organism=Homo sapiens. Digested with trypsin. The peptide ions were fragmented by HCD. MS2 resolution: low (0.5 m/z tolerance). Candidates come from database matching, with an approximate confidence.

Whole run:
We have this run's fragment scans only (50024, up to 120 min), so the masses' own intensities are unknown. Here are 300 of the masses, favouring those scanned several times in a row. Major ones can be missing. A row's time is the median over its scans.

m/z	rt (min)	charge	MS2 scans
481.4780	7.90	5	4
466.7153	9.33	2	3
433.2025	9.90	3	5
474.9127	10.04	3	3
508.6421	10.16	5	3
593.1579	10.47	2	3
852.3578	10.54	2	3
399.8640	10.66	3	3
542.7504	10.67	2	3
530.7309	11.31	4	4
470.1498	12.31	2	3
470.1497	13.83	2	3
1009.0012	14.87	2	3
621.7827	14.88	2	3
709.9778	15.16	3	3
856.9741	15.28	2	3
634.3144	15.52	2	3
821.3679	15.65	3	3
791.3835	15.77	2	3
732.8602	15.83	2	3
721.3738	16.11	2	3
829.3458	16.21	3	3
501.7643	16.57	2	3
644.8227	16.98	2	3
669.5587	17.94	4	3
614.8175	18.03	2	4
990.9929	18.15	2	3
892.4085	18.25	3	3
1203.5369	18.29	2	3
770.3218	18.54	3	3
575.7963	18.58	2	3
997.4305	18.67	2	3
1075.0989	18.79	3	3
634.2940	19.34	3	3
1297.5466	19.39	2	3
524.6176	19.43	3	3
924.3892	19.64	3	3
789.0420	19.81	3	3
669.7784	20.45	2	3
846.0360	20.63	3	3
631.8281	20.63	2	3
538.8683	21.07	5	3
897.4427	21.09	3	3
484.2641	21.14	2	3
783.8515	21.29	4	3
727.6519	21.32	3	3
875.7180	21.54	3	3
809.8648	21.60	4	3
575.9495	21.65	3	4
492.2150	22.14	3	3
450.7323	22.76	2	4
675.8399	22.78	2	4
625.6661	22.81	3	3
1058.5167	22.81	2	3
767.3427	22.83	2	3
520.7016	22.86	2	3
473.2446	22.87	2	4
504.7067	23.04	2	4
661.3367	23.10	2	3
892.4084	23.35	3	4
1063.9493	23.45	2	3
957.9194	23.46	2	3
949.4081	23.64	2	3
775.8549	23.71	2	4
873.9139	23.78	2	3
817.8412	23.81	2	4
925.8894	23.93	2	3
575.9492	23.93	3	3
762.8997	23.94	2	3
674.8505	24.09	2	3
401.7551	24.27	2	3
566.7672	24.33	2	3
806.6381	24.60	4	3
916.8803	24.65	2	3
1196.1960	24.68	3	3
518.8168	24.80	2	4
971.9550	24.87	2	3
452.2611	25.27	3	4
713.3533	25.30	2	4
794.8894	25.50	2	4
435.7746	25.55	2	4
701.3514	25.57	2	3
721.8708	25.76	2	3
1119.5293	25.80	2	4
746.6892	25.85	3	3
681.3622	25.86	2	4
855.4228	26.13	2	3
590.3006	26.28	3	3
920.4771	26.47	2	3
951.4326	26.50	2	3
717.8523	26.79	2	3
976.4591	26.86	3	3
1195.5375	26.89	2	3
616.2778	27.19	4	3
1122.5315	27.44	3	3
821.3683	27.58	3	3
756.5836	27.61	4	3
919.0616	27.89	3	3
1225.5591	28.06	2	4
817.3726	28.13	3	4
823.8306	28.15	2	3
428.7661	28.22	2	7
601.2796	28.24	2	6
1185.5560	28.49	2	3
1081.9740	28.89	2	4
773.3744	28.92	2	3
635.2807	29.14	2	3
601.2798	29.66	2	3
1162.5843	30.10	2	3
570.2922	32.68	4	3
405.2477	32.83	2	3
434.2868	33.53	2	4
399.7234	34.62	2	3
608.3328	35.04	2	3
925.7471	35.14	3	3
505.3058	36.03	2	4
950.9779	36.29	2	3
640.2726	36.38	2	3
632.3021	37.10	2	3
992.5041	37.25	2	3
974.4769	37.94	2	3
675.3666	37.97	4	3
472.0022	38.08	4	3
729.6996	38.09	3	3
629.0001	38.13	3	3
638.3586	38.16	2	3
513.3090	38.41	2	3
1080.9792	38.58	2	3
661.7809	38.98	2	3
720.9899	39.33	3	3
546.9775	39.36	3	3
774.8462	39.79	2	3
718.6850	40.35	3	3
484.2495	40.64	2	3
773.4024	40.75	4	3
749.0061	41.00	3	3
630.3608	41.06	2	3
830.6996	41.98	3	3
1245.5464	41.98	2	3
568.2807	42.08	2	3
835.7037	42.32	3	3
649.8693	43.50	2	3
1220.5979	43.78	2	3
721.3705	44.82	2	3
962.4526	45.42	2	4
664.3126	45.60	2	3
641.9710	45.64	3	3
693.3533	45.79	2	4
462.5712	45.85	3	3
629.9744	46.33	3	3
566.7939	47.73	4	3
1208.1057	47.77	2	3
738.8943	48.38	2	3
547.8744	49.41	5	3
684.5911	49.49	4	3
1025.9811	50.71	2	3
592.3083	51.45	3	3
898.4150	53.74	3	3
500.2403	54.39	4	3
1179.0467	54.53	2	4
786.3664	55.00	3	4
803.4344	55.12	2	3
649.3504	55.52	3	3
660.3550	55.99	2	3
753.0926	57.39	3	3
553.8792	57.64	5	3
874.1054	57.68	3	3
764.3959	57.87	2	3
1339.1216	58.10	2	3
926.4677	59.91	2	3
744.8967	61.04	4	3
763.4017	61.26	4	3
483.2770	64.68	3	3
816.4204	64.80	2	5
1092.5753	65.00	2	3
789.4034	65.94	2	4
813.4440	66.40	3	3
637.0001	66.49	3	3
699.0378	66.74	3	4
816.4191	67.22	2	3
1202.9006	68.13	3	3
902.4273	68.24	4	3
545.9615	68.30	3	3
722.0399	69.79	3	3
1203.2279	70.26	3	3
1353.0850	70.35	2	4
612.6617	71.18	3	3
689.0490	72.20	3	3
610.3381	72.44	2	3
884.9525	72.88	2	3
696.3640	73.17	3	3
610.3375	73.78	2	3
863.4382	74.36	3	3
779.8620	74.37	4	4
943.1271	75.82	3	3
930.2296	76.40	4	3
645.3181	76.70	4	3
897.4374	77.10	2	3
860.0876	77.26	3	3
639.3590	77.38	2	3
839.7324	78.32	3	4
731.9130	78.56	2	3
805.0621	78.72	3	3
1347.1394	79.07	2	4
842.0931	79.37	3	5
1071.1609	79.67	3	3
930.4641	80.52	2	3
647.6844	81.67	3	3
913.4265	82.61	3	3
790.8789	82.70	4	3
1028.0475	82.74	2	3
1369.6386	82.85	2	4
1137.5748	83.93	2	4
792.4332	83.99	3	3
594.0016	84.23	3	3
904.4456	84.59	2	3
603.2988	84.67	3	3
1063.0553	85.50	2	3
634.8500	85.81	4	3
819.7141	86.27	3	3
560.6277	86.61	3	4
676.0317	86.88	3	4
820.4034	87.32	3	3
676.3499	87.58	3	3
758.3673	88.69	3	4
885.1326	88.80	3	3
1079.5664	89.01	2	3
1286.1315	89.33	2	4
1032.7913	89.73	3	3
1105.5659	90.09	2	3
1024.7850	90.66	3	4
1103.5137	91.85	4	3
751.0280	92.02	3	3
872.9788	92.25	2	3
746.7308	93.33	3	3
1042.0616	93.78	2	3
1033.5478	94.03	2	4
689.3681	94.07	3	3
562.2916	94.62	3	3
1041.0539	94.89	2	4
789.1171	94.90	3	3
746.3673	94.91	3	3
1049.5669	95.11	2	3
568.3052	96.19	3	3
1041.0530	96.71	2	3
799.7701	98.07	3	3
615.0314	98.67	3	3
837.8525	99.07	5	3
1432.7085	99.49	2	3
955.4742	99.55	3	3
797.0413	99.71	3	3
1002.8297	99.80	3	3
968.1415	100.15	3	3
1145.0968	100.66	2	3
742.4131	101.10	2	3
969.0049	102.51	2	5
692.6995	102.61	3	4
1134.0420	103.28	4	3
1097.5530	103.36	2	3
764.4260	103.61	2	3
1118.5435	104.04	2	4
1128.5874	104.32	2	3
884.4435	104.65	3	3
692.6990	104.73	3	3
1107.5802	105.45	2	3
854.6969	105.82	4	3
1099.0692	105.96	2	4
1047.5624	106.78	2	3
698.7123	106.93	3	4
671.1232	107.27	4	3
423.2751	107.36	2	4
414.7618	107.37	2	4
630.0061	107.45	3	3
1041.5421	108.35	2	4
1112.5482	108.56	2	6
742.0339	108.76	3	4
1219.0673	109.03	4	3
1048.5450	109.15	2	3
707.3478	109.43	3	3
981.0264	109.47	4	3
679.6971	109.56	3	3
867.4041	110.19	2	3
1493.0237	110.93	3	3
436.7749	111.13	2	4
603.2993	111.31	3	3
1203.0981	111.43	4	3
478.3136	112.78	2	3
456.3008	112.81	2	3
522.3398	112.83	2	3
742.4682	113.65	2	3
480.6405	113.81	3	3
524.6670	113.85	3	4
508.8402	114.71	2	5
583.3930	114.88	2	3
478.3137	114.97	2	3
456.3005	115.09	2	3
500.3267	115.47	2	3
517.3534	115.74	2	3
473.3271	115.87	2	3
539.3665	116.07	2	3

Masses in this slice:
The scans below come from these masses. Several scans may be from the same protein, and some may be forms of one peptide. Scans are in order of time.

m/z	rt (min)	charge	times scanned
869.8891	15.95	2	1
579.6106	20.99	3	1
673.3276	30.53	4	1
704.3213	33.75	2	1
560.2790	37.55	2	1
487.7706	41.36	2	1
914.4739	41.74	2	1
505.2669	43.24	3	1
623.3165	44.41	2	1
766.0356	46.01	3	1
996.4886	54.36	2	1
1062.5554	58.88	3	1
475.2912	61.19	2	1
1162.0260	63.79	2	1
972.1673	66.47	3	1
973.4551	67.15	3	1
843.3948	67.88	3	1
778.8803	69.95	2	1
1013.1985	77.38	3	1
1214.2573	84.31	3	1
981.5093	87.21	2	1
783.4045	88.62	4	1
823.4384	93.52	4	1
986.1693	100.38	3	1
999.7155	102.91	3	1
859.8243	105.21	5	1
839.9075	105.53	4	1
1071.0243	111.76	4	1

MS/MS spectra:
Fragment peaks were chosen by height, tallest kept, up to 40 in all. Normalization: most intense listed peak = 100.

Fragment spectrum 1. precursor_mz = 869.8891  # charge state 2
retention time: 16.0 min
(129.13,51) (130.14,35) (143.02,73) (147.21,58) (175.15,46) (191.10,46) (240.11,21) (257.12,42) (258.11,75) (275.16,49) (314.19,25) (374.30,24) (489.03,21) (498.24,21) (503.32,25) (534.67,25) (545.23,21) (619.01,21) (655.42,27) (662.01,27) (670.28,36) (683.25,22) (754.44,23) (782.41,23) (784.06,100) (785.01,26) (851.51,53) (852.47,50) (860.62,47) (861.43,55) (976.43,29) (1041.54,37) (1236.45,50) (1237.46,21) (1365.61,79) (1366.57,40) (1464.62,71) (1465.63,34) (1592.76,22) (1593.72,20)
First choice: SSQWSRDEMEEVQK - very high, 99%
Fragment assignments:
  129.13 y(1)-H2O
  147.21 y(1)
  175.15 b(2)
  257.12 y(2)-H2O
  275.16 y(2) or a(3)
  374.30 y(3)
  489.03 b(4)
  503.32 y(4)
  545.23 b(9)-H2O++
  619.01 b(10)++
  683.25 b(11)++
  860.62 p-H2O++
  976.43 b(8)
  1236.45 b(10)
  1237.46 b(10) iso1
  1365.61 b(11)
  1366.57 b(11) iso1
  1464.62 b(12)
  1465.63 b(12) iso1
  1592.76 b(13)
  1593.72 b(13) iso1

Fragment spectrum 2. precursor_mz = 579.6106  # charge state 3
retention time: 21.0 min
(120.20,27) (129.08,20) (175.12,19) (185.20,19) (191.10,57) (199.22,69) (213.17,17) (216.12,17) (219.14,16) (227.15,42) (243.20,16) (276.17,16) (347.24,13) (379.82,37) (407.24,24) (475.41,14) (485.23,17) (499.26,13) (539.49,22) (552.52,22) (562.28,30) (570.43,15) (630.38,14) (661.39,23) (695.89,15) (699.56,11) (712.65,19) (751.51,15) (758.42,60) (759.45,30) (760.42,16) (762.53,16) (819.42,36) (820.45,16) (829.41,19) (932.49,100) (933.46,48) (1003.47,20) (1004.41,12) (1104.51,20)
First choice: AFQNTATACAPVSHYR - high, 90%
Fragment assignments:
  120.20 Imm-F
  175.12 y(1)
  191.10 a(2)
  219.14 b(2)
  347.24 b(3)
  379.82 y(6)++
  562.28 y(4) or b(5)
  661.39 y(5)
  695.89 y(13)++
  758.42 y(6)
  759.45 y(6) iso1
  829.41 y(7)
  932.49 y(8)
  933.46 y(8) iso1
  1003.47 y(9)
  1004.41 y(9) iso1
  1104.51 y(10)

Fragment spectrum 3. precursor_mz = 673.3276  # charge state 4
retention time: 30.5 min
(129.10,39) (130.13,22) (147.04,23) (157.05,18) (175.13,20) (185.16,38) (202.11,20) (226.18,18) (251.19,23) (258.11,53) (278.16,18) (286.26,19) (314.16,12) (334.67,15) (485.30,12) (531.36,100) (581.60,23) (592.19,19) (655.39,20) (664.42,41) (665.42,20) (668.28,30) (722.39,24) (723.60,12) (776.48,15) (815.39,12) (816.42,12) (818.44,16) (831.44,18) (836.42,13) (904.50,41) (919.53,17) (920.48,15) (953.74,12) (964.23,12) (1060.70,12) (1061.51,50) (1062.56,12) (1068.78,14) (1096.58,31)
First choice: KQWKGPDDILLGMFYDTDDASFK - high, 90%
Fragment assignments:
  129.10 b(2)++ or y(1)-H2O
  147.04 y(1)
  286.26 b(4)++
  531.36 y(9)++
  815.39 b(14)++
  1060.70 y(19)++
  1061.51 y(9)

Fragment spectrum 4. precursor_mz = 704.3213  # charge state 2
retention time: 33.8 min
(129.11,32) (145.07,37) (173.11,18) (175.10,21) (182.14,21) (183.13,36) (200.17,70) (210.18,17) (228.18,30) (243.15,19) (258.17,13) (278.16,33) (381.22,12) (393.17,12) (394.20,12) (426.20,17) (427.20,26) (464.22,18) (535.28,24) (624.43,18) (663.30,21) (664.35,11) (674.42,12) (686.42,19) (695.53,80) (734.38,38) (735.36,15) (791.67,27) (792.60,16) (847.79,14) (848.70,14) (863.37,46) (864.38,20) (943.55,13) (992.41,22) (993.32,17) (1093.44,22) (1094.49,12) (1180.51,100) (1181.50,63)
First choice: QVSTEEAQAWCR - high, 90%
Fragment assignments:
  175.10 y(1)
  200.17 a(2)
  210.18 b(2)-H2O
  228.18 b(2)
  278.16 y(2)
  464.22 y(3)
  535.28 y(4)
  663.30 y(5)
  664.35 y(5) iso1
  674.42 b(6)
  695.53 p-H2O++
  734.38 y(6)
  735.36 y(6) iso1
  863.37 y(7)
  864.38 y(7) iso1
  992.41 y(8)
  993.32 y(8) iso1
  1093.44 y(9)
  1094.49 y(9) iso1
  1180.51 y(10)
  1181.50 y(10) iso1

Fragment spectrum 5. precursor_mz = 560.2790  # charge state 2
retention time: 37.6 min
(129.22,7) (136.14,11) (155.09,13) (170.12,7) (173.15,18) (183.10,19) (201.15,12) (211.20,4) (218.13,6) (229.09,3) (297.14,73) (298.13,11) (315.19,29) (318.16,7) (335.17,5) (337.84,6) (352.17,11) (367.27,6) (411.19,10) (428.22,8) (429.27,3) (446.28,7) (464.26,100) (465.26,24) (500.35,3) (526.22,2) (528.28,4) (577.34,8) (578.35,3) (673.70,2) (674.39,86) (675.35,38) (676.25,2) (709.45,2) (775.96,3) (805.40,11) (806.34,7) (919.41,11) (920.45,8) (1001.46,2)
First choice: EANMPLPGYK - very high, 99%
Fragment assignments:
  129.22 y(1)-H2O
  136.14 Imm-Y
  173.15 a(2)
  183.10 b(2)-H2O
  201.15 b(2)
  297.14 b(3)-H2O
  315.19 b(3)
  337.84 y(6)++
  367.27 y(3)
  428.22 b(4)-H2O
  464.26 y(4)
  465.26 y(4) iso1
  526.22 b(5)-NH3
  577.34 y(5)
  578.35 y(5) iso1
  674.39 y(6)
  675.35 y(6) iso1
  805.40 y(7)
  919.41 y(8)
  920.45 y(8) iso1

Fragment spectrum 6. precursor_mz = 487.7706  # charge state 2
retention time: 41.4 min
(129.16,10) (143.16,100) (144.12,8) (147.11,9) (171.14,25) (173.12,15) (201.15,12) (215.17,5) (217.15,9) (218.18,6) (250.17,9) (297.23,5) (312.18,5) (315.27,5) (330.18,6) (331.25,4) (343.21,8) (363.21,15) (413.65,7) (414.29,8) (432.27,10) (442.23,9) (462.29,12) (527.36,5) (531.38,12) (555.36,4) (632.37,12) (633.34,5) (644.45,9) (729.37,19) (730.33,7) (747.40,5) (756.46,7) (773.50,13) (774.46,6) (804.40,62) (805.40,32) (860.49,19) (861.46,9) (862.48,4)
First choice: AVGDGIVLCK - high, 90%
Fragment assignments:
  129.16 y(1)-H2O
  143.16 a(2)
  147.11 y(1)
  171.14 b(2)
  250.17 y(2)
  315.27 a(4)
  343.21 b(4)
  363.21 y(3)
  462.29 y(4)
  632.37 y(6)
  633.34 y(6) iso1
  729.37 y(7)-H2O
  747.40 y(7)
  804.40 y(8)
  805.40 y(8) iso1

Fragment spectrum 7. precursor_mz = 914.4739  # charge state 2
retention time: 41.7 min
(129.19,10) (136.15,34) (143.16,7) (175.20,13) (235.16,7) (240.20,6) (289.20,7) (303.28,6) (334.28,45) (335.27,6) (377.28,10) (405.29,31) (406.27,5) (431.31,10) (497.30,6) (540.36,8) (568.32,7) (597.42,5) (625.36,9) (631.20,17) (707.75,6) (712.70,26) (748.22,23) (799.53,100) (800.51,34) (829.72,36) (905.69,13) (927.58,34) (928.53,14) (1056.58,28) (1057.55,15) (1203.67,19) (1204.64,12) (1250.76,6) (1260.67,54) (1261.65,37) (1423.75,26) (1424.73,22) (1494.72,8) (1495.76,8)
First choice: GIYAYGFEKPSAIQQR - very high, 99%
Fragment assignments:
  136.15 Imm-Y
  143.16 a(2)
  175.20 y(1)
  303.28 y(2)
  334.28 b(3)
  377.28 a(4)
  405.29 b(4)
  406.27 b(4) iso1
  431.31 y(3)
  540.36 a(5)
  568.32 b(5)
  625.36 b(6)
  631.20 y(11)++
  712.70 y(12)++
  748.22 y(13)++
  799.53 y(7)
  800.51 y(7) iso1
  829.72 y(14)++
  905.69 p-H2O++
  927.58 y(8)
  928.53 y(8) iso1
  1056.58 y(9)
  1057.55 y(9) iso1
  1203.67 y(10)
  1204.64 y(10) iso1
  1260.67 y(11)
  1261.65 y(11) iso1
  1423.75 y(12)
  1424.73 y(12) iso1
  1494.72 y(13)
  1495.76 y(13) iso1

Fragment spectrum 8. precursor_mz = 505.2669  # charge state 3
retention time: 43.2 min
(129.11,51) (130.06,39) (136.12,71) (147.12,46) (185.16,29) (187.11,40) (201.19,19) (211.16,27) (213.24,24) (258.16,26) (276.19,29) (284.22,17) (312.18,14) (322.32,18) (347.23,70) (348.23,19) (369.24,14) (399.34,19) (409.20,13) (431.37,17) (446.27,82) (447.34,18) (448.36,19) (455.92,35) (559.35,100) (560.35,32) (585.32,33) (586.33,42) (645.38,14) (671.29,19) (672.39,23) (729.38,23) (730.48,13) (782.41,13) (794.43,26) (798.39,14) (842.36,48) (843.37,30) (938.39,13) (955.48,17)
First choice: YPHCAVNGLLVAEK - high, 90%
Fragment assignments:
  129.11 y(1)-H2O
  136.12 Imm-Y
  147.12 y(1)
  258.16 y(2)-H2O
  276.19 y(2)
  347.23 y(3)
  446.27 y(4)
  447.34 y(4) iso1
  559.35 y(5)
  560.35 y(5) iso1
  671.29 b(6)
  672.39 y(6)
  729.38 y(7)
  730.48 y(7) iso1
  842.36 b(8)
  843.37 b(8) iso1
  938.39 b(9)-NH3
  955.48 b(9)

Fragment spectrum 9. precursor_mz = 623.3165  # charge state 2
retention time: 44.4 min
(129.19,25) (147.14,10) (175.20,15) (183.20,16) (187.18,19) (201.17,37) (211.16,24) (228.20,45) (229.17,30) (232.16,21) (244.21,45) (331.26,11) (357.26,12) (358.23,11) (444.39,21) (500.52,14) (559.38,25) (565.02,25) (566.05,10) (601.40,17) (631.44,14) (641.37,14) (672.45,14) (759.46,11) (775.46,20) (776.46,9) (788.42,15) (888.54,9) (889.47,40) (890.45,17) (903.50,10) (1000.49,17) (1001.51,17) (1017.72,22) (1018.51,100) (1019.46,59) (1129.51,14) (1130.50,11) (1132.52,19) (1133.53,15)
First choice: VQENCIDLVGR - high, 90%
Fragment assignments:
  175.20 y(1)
  211.16 b(2)-NH3
  228.20 b(2)
  232.16 y(2)
  331.26 y(3)
  357.26 b(3)
  444.39 y(4)
  559.38 y(5)
  565.02 y(10)-H2O++
  672.45 y(6)
  775.46 y(7)
  776.46 y(7) iso1
  889.47 y(8)
  890.45 y(8) iso1
  1000.49 y(9)-H2O
  1001.51 y(9)-NH3
  1018.51 y(9)
  1019.46 y(9) iso1

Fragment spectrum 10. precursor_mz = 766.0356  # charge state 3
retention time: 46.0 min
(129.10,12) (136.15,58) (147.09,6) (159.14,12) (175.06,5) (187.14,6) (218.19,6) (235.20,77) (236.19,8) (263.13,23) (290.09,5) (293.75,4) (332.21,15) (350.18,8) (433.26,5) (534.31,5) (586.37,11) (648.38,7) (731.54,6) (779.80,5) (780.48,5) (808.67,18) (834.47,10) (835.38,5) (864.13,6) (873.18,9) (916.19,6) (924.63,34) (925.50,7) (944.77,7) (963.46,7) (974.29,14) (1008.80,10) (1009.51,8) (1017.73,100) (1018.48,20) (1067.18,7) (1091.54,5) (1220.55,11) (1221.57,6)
First choice: YVSVCEGPLKEQEWNTTNAK - high, 90%
Fragment assignments:
  129.10 y(1)-H2O
  136.15 Imm-Y
  147.09 y(1)
  159.14 Imm-W
  218.19 y(2)
  235.20 a(2)
  263.13 b(2)
  332.21 y(3)
  350.18 b(3)
  433.26 y(4)
  534.31 y(5)
  648.38 y(6)
  731.54 y(12)++
  779.80 y(13)++
  808.67 y(14)++
  834.47 y(7)
  835.38 b(8)
  864.13 y(15)-H2O++
  873.18 y(15)++ or b(15)-H2O++
  924.63 y(16)++
  963.46 y(8)
  974.29 y(17)++ or b(17)-H2O++
  1008.80 y(18)-H2O++ or y(18)-NH3++
  1017.73 y(18)++
  1091.54 y(9)
  1220.55 y(10)
  1221.57 y(10) iso1

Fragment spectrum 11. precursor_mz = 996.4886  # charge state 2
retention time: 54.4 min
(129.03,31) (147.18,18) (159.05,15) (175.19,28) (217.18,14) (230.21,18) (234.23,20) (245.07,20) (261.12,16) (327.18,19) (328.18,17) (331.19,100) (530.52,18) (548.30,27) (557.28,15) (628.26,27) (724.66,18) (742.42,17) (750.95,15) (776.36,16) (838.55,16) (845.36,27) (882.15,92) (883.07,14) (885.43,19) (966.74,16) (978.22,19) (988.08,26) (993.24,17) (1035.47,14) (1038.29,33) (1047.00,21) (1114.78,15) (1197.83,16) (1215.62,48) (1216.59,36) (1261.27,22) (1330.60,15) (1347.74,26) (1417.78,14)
First choice: NDPFTSDPFTKNPSLPSK - very high, 99%
Fragment assignments:
  129.03 y(1)-H2O
  147.18 y(1)
  217.18 y(2)-NH3
  230.21 b(2)
  234.23 y(2)
  327.18 b(3)
  331.19 y(3)
  557.28 b(5)-H2O
  628.26 y(6)
  742.42 y(7)
  750.95 y(14)-H2O++
  882.15 y(16)++
  1215.62 y(11)
  1216.59 y(11) iso1
  1330.60 y(12)
  1347.74 b(12)-NH3
  1417.78 y(13)

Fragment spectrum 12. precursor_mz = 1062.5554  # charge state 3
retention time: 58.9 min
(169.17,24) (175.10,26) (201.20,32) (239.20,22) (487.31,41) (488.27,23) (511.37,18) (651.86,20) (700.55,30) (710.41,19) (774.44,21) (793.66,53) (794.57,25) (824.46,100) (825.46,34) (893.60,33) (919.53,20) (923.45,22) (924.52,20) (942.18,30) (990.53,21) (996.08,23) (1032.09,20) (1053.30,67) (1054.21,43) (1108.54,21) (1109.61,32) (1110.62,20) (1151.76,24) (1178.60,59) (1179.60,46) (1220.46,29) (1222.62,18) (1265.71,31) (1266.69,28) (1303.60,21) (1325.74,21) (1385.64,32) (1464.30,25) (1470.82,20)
First choice: LMSLLTSPHQPPPPPPASASPSAVPNGPQSPK as its M+1 isotope - high, 90%
Fragment assignments:
  651.86 b(12)++
  700.55 b(13)++
  710.41 y(7)-NH3
  824.46 y(8)
  825.46 y(8) iso1
  893.60 y(19)++
  923.45 y(9)
  942.18 y(20)++
  990.53 y(21)++
  1108.54 b(10)
  1178.60 y(12)
  1179.60 y(12) iso1
  1220.46 y(25)++
  1265.71 y(13)
  1266.69 y(13) iso1
  1470.82 y(30)++

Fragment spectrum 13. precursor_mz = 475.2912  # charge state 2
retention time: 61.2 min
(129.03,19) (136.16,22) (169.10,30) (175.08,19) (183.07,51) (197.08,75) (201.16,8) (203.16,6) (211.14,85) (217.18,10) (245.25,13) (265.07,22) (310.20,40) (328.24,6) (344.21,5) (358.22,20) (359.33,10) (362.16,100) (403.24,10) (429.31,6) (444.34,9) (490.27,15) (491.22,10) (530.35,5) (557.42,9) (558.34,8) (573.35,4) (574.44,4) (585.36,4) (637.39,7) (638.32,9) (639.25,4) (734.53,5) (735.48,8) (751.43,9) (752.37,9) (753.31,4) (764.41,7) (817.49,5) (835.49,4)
First choice: VPFFRKR - low, 45%
Fragment assignments:
  169.10 a(2)
  175.08 y(1)
  197.08 b(2)
  344.21 b(3)

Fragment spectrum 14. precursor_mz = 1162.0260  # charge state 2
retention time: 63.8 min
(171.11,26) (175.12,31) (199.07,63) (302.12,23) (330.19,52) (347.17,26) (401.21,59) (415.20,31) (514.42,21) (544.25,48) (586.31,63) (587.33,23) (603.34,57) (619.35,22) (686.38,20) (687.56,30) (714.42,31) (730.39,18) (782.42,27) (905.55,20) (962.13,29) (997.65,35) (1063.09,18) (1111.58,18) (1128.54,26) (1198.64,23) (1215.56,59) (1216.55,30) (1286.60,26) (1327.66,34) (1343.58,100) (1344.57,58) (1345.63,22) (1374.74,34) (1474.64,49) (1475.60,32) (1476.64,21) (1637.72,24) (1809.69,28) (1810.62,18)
First choice: VVMALGDYMGAS[-18.0106]CH[+15.9949]ACIGGTNVR - very low, 30% or VVMALGDYM[+15.9949]GAS[-18.0106]CHACIGGTNVR - very low, 5%
Too few site-determining ions to place the modification firmly.
Fragment assignments under the best match:
  171.11 a(2)
  175.12 y(1)
  199.07 b(2)
  302.12 a(3)
  330.19 b(3)
  401.21 b(4)
  514.42 b(5)
  586.31 y(6)-NH3
  587.33 y(6)-NH3 iso1
  603.34 y(6)
  686.38 b(7)
  905.55 y(18)++
  962.13 y(19)++
  997.65 y(20)++
  1063.09 y(21)++
  1128.54 y(11)-H2O
  1215.56 y(12)
  1216.55 y(12) iso1
  1286.60 y(13)
  1343.58 y(14)
  1344.57 y(14) iso1
  1474.64 y(15)
  1475.60 y(15) iso1
  1637.72 y(16)
  1809.69 y(18)
  1810.62 y(18) iso1

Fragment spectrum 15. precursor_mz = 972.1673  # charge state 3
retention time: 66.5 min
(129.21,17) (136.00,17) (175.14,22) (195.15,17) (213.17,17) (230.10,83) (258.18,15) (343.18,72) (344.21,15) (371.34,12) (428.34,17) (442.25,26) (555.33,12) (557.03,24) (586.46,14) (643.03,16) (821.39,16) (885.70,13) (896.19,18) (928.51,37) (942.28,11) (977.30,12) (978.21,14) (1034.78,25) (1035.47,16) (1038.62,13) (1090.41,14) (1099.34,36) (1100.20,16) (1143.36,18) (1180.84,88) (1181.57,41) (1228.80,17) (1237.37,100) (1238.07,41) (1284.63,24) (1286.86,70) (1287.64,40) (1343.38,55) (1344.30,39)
First choice: TQLVLYENALKLEDGDIEEAPGAGGRR - very high, 99%
Fragment assignments:
  136.00 Imm-Y
  175.14 y(1)
  213.17 b(2)-NH3
  230.10 b(2)
  343.18 b(3)
  371.34 y(8)++
  442.25 b(4)
  555.33 b(5)
  557.03 y(11)++
  643.03 y(13)++
  821.39 y(16)++
  885.70 y(17)++
  942.28 y(18)++
  977.30 y(19)++
  1034.78 y(20)++
  1099.34 y(21)++
  1180.84 y(22)++
  1237.37 y(23)++
  1284.63 y(13)
  1286.86 y(24)++
  1343.38 y(25)++

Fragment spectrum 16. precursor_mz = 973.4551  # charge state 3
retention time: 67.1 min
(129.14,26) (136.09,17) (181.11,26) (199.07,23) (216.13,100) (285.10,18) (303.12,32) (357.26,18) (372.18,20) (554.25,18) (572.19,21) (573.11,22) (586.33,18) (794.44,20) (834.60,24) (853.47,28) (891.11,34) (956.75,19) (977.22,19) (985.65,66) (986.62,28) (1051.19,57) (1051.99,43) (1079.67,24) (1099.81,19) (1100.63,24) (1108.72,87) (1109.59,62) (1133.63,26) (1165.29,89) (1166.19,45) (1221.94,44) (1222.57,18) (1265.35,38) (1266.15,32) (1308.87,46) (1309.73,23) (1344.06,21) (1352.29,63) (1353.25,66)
First choice: SQSSSLLDMGNMSASDLDVADRTKFDK - high, 90%
Fragment assignments:
  129.14 y(1)-H2O
  199.07 b(2)-NH3
  216.13 b(2)
  285.10 b(3)-H2O
  303.12 b(3)
  372.18 b(4)-H2O
  572.19 b(6)-H2O
  794.44 y(6)
  834.60 y(15)++
  891.11 y(16)-H2O++
  956.75 y(17)++
  985.65 y(18)++
  1051.19 y(19)++
  1079.67 y(9)
  1108.72 y(20)++
  1165.29 y(21)++
  1221.94 y(22)++
  1265.35 y(23)++
  1308.87 y(24)++
  1352.29 y(25)++

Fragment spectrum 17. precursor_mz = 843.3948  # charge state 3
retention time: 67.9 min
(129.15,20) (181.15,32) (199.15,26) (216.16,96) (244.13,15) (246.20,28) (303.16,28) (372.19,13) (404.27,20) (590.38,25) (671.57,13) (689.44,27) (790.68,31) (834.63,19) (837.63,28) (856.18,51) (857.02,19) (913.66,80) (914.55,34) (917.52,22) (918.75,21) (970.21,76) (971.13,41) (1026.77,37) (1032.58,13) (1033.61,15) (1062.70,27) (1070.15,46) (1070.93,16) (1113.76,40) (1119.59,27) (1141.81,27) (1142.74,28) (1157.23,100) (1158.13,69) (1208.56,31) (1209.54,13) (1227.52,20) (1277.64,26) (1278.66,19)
Relative to scan 16, the neutral mass is about 390.18 Da lighter. The peaks in common include scan 16's b(2) and b(3). Shifted by that mass, divided by the ion's charge: that scan's y(6) to 404.27 (y(3) here), y(9) to 689.44 (y(6) here), y(18)++ to 790.68 (y(15)++ here), y(19)++ to 856.18 (y(16)++ here), y(20)++ to 913.66 (y(17)++ here).
First choice: SQSSSLLDMGNMSASDLDVADRTK - very high, 99%
Fragment assignments:
  129.15 y(1)-H2O
  199.15 b(2)-NH3
  216.16 b(2)
  303.16 b(3)
  372.19 b(4)-H2O
  404.27 y(3)
  590.38 y(5)
  689.44 y(6)
  790.68 y(15)++
  837.63 p-H2O+++
  856.18 y(16)++
  913.66 y(17)++
  917.52 y(8)
  970.21 y(18)++ or b(19)++
  1026.77 y(19)++
  1032.58 y(9)
  1070.15 y(20)++
  1113.76 y(21)++
  1119.59 y(10)
  1157.23 y(22)++
  1277.64 y(12)
  1278.66 y(12) iso1

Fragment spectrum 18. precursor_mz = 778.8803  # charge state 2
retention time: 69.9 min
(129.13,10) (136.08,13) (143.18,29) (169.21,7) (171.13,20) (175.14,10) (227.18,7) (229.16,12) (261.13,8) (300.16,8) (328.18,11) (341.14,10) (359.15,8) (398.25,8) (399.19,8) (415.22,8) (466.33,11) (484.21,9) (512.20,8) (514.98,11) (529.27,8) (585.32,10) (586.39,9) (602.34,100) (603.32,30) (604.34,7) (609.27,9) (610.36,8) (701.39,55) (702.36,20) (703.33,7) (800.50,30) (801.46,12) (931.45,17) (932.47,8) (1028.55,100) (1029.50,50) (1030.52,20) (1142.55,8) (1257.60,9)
First choice: GIEDNPMVVPLCNR - high, 90%
Fragment assignments:
  143.18 a(2)
  171.13 b(2)
  175.14 y(1)
  300.16 b(3)
  415.22 b(4)
  466.33 y(8)++
  512.20 b(5)-NH3
  514.98 y(9)++
  529.27 b(5)
  585.32 y(5)-NH3
  602.34 y(5)
  603.32 y(5) iso1
  609.27 b(6)-NH3
  701.39 y(6)
  702.36 y(6) iso1
  800.50 y(7)
  801.46 y(7) iso1
  931.45 y(8)
  932.47 y(8) iso1
  1028.55 y(9)
  1029.50 y(9) iso1
  1142.55 y(10)
  1257.60 y(11)

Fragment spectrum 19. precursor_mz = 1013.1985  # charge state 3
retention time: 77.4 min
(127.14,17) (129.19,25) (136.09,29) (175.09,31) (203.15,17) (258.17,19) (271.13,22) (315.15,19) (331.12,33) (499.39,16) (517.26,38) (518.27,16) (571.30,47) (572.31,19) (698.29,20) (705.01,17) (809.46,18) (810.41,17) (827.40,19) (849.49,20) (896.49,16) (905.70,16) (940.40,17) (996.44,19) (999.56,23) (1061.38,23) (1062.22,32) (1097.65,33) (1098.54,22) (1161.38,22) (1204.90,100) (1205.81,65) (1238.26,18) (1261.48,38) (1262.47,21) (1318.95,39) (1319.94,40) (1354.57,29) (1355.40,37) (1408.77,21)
First choice: AMQADISQAAQILSSDPSRTHQALGILSK - high, 90%
Fragment assignments:
  129.19 y(1)-H2O
  175.09 a(2)
  203.15 b(2)
  331.12 b(3)
  499.39 y(5)-H2O
  517.26 y(5) or b(5)
  827.40 b(8)-H2O
  896.49 y(17)-H2O++
  905.70 y(17)++
  1061.38 y(20)++
  1161.38 y(22)++
  1204.90 y(23)++ or b(23)++
  1261.48 y(24)++ or b(24)++
  1318.95 y(25)++
  1354.57 y(26)++

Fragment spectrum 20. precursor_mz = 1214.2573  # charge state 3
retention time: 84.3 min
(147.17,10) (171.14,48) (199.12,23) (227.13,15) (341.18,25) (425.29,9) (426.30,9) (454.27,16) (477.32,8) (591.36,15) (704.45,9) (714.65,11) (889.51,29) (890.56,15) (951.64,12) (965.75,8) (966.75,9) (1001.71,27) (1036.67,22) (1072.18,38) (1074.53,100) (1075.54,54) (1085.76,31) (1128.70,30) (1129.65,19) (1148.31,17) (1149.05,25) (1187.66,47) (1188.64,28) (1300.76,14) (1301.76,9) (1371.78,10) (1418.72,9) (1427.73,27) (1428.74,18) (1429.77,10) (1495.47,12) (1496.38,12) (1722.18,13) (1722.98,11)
First choice: unassigned

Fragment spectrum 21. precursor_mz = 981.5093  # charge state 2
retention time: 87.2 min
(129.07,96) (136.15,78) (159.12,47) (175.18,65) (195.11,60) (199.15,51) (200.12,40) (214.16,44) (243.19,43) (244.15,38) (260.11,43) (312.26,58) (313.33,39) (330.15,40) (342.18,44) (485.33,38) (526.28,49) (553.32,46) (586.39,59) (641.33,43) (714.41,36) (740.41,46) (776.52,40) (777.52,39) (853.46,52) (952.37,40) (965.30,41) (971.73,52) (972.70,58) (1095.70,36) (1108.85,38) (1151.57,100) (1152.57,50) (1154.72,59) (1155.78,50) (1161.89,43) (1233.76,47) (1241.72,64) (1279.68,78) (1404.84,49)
First choice: VNQNNLQAQVIVDYLCK - high, 90%
Fragment assignments:
  129.07 y(1)-H2O
  136.15 Imm-Y
  214.16 b(2)
  342.18 b(3)
  526.28 y(4)
  641.33 y(5)
  740.41 y(6)
  853.46 y(7)
  952.37 y(8)
  972.70 p-H2O++
  1151.57 y(10)
  1152.57 y(10) iso1
  1279.68 y(11)

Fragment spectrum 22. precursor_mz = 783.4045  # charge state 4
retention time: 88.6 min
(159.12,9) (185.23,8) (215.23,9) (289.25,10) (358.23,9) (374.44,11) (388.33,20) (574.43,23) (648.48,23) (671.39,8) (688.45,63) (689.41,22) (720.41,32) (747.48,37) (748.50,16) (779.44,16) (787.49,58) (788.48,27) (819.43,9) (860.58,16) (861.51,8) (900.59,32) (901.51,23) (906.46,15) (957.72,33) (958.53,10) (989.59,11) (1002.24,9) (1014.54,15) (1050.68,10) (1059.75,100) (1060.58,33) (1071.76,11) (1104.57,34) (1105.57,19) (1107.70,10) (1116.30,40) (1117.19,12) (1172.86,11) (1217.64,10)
First choice: RYTLNVLEDLGDGQKANDDIIVNWVNR - very high, 99%
Fragment assignments:
  159.12 Imm-W
  289.25 y(2)
  374.44 b(6)++
  388.33 y(3)
  574.43 y(4)
  648.48 b(5)
  671.39 y(5)-NH3
  688.45 y(5)
  689.41 y(5) iso1
  747.48 b(6)
  748.50 b(6) iso1
  787.49 y(6)
  788.48 y(6) iso1
  860.58 b(7)
  861.51 b(7) iso1
  900.59 y(7)
  901.51 y(7) iso1
  957.72 y(17)++
  989.59 b(8)
  1002.24 b(18)++
  1050.68 b(19)-H2O++
  1059.75 b(19)++
  1071.76 y(19)++
  1104.57 b(9)
  1105.57 b(9) iso1
  1116.30 b(20)++
  1172.86 b(21)++
  1217.64 b(10)

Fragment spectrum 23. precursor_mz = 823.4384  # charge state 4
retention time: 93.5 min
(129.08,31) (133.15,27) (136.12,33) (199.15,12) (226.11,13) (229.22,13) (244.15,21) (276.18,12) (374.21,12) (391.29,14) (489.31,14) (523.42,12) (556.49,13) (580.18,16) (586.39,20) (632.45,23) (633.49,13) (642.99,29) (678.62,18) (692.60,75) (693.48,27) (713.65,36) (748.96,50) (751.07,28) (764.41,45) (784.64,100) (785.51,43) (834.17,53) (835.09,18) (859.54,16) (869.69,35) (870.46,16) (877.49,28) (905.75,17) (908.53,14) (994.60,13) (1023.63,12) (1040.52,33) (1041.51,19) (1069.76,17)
First choice: ILHTAWHPVDNVIAVAATNNLYIFQDKIN - very high, 99%
Fragment assignments:
  133.15 y(1)
  136.12 Imm-Y
  199.15 a(2)
  229.22 y(2)-NH3
  374.21 y(3)
  489.31 y(4)
  523.42 b(14)+++
  556.49 b(15)+++
  580.18 b(16)+++
  642.99 b(11)++
  692.60 b(12)++
  713.65 b(20)+++
  748.96 b(13)++
  764.41 y(6)
  784.64 b(14)++
  834.17 b(15)++
  859.54 b(7)
  869.69 b(16)++
  877.49 y(7)
  1023.63 y(8)-NH3
  1040.52 y(8)
  1041.51 y(8) iso1
  1069.76 b(20)++

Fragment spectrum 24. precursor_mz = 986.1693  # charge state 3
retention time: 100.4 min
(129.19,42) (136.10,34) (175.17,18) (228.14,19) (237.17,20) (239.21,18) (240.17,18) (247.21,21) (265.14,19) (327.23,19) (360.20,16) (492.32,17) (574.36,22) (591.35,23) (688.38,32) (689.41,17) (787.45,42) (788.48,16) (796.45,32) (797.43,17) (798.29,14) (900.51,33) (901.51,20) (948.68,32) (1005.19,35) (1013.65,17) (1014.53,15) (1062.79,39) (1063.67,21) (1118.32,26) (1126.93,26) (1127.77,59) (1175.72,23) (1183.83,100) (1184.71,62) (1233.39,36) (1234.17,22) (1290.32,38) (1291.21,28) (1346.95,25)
Relative to scan 22, this peptide measures about 174.10 Da lighter. Recurring here: scan 22's y(4), y(5), y(6) and y(7).
First choice: YTLNVLEDLGD(-18.01)GQKANDDIIVNWVNR - low, 55% or YTLNVLEDLGDGQKAND(-18.01)DIIVNWVNR - very low, 10% or YTLNVLEDLGDGQKANDD(-18.01)IIVNWVNR - very low, 10% or YTLNVLED(-18.01)LGDGQKANDDIIVNWVNR - very low, 5%
Too few site-determining ions to place the modification firmly.
Fragment assignments under the best match:
  136.10 Imm-Y
  175.17 y(1)
  237.17 a(2)
  265.14 b(2)
  360.20 b(3)-H2O
  492.32 b(4)
  574.36 y(4)
  591.35 b(5)
  688.38 y(5)
  689.41 y(5) iso1
  787.45 y(6)
  788.48 y(6) iso1
  900.51 y(7)
  901.51 y(7) iso1
  948.68 y(17)++
  1005.19 y(18)++
  1013.65 y(8)
  1062.79 y(19)++
  1126.93 y(20)++ or b(21)-NH3++
  1183.83 y(21)++
  1233.39 y(22)++
  1290.32 y(23)++
  1346.95 y(24)++

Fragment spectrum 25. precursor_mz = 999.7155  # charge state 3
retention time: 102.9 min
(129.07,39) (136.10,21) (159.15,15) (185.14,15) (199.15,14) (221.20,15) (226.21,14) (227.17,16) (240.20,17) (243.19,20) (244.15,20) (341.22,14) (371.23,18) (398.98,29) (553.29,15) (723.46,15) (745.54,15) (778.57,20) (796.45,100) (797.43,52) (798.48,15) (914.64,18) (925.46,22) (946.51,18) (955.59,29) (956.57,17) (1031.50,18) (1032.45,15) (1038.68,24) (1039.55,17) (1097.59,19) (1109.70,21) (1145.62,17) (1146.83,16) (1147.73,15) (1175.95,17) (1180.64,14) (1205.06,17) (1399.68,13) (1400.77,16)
First choice: unassigned

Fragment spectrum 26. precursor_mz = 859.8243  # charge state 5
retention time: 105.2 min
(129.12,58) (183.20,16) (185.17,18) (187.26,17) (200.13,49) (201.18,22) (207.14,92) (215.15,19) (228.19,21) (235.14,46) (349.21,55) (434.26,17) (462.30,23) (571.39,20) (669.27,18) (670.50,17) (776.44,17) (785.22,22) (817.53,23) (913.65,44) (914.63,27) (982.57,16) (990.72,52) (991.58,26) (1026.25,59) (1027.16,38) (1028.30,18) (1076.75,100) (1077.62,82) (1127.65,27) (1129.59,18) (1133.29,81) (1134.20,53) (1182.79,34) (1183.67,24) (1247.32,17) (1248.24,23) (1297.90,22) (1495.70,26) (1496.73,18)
First choice: SFNIVDIKPANMEELTEVITAAEFHPHQCNVFVYSSSK - high, 90%
Fragment assignments:
  129.12 y(1)-H2O
  207.14 a(2)
  235.14 b(2)
  349.21 b(3)
  434.26 a(4)
  462.30 b(4)
  571.39 y(5)
  817.53 y(7)
  990.72 y(17)++
  1026.25 y(18)++
  1076.75 y(19)++
  1133.29 y(20)++
  1182.79 y(21)++
  1247.32 y(22)++
  1297.90 y(23)++
  1495.70 y(13)
  1496.73 y(13) iso1

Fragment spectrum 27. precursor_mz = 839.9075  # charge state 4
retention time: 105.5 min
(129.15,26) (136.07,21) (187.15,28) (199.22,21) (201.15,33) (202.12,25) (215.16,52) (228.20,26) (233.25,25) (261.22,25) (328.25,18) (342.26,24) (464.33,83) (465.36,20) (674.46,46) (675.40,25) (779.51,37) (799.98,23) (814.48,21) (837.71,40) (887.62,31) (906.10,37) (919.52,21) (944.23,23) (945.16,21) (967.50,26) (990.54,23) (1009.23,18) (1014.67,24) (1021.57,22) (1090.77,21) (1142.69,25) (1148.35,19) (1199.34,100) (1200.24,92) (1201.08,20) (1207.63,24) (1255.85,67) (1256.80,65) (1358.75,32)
Compared with scan 5, the neutral mass is about 2237.06 Da heavier. Shared peaks include scan 5's y(4), y(6) and y(8).
First choice: VDLNSNGFICDYELHELFKEANMPLPGYK - high, 90%
Fragment assignments:
  129.15 y(1)-H2O
  136.07 Imm-Y
  187.15 a(2)
  215.16 b(2)
  328.25 b(3)
  464.33 y(4)
  465.36 y(4) iso1
  674.46 y(6)
  675.40 y(6) iso1
  799.98 y(20)+++
  837.71 y(21)+++
  887.62 y(15)++
  919.52 y(8)
  944.23 y(16)++
  990.54 y(9)
  1199.34 y(20)++
  1255.85 y(21)++

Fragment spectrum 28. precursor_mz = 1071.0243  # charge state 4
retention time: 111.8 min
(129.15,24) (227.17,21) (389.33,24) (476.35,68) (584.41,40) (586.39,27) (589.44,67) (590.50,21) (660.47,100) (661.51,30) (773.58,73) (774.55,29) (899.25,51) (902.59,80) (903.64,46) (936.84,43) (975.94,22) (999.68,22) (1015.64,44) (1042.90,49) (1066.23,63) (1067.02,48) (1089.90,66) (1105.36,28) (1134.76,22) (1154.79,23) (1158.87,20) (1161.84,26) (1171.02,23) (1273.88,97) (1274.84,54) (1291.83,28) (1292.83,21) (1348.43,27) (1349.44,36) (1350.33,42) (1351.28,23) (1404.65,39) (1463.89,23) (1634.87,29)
First choice: unidentified

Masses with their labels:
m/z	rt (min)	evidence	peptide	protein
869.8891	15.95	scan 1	SSQWSRDEMEEVQK	PRORP
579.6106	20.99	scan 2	AFQNTATACAPVSHYR	PHAX
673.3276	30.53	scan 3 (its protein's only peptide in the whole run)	KQWKGPDDILLGMFYDTDDASFK	CD302 (or a close relative) (rests on one peptide)
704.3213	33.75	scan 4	QVSTEEAQAWCR	RAB9A
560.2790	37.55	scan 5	EANMPLPGYK	PLS3
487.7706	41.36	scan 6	AVGDGIVLCK	PLS3 (or a close relative)
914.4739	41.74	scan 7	GIYAYGFEKPSAIQQR	EIF4A1 (or a close relative)
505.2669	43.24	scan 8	YPHCAVNGLLVAEK	EMC8
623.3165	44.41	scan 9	VQENCIDLVGR	SF3B1
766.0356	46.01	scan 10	YVSVCEGPLKEQEWNTTNAK	RIMOC1
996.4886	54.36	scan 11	NDPFTSDPFTKNPSLPSK	EPS15L1
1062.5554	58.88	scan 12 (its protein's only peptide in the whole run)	LMSLLTSPHQPPPPPPASASPSAVPNGPQSPK as its M+1 isotope	FNBP1 (rests on one peptide)
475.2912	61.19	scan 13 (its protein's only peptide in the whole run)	VPFFRKR (only a guess)	PROK1, if the peptide is right (rests on one peptide)
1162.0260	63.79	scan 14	VVMALGDYMGAS[-18.0106]CH[+15.9949]ACIGGTNVR (only a guess)	EIF4A1, if the peptide is right
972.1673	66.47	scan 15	TQLVLYENALKLEDGDIEEAPGAGGRR	FHOD1
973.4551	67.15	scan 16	SQSSSLLDMGNMSASDLDVADRTKFDK	EXOC1
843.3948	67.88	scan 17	SQSSSLLDMGNMSASDLDVADRTK	EXOC1
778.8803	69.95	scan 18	GIEDNPMVVPLCNR	VARS1
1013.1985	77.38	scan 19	AMQADISQAAQILSSDPSRTHQALGILSK	TMPO
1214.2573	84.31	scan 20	unknown	-
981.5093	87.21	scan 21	VNQNNLQAQVIVDYLCK	FASTKD5
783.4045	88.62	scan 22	RYTLNVLEDLGDGQKANDDIIVNWVNR	PLS3
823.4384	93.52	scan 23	ILHTAWHPVDNVIAVAATNNLYIFQDKIN	PPP2R2D
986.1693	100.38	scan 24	YTLNVLEDLGD(-18.01)GQKANDDIIVNWVNR (site uncertain)	PLS3
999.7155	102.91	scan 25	unknown	-
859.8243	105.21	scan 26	SFNIVDIKPANMEELTEVITAAEFHPHQCNVFVYSSSK	PPP2R2D
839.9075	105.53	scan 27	VDLNSNGFICDYELHELFKEANMPLPGYK	PLS3
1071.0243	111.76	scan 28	unknown	-

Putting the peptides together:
- Scans 5, 6, 22, 24 and 27: 5 peptides of Plastin-3 (PLS3, P13797). These scans cover residues 24-52, 159-168 and 504-530 of its 630 residues. 1 of the peptides could also come from a close relative.
- Scans 16 and 17: 2 peptides of Exocyst complex component 1 (EXOC1, Q9NV70). These scans cover residues 487-513 of its 894 residues.
- Scans 23 and 26: 2 peptides of Serine/threonine-protein phosphatase 2A 55 kDa regulatory subunit B delta isoform (PPP2R2D, Q66LE6). These scans cover residues 217-254 and 425-453 of its 453 residues.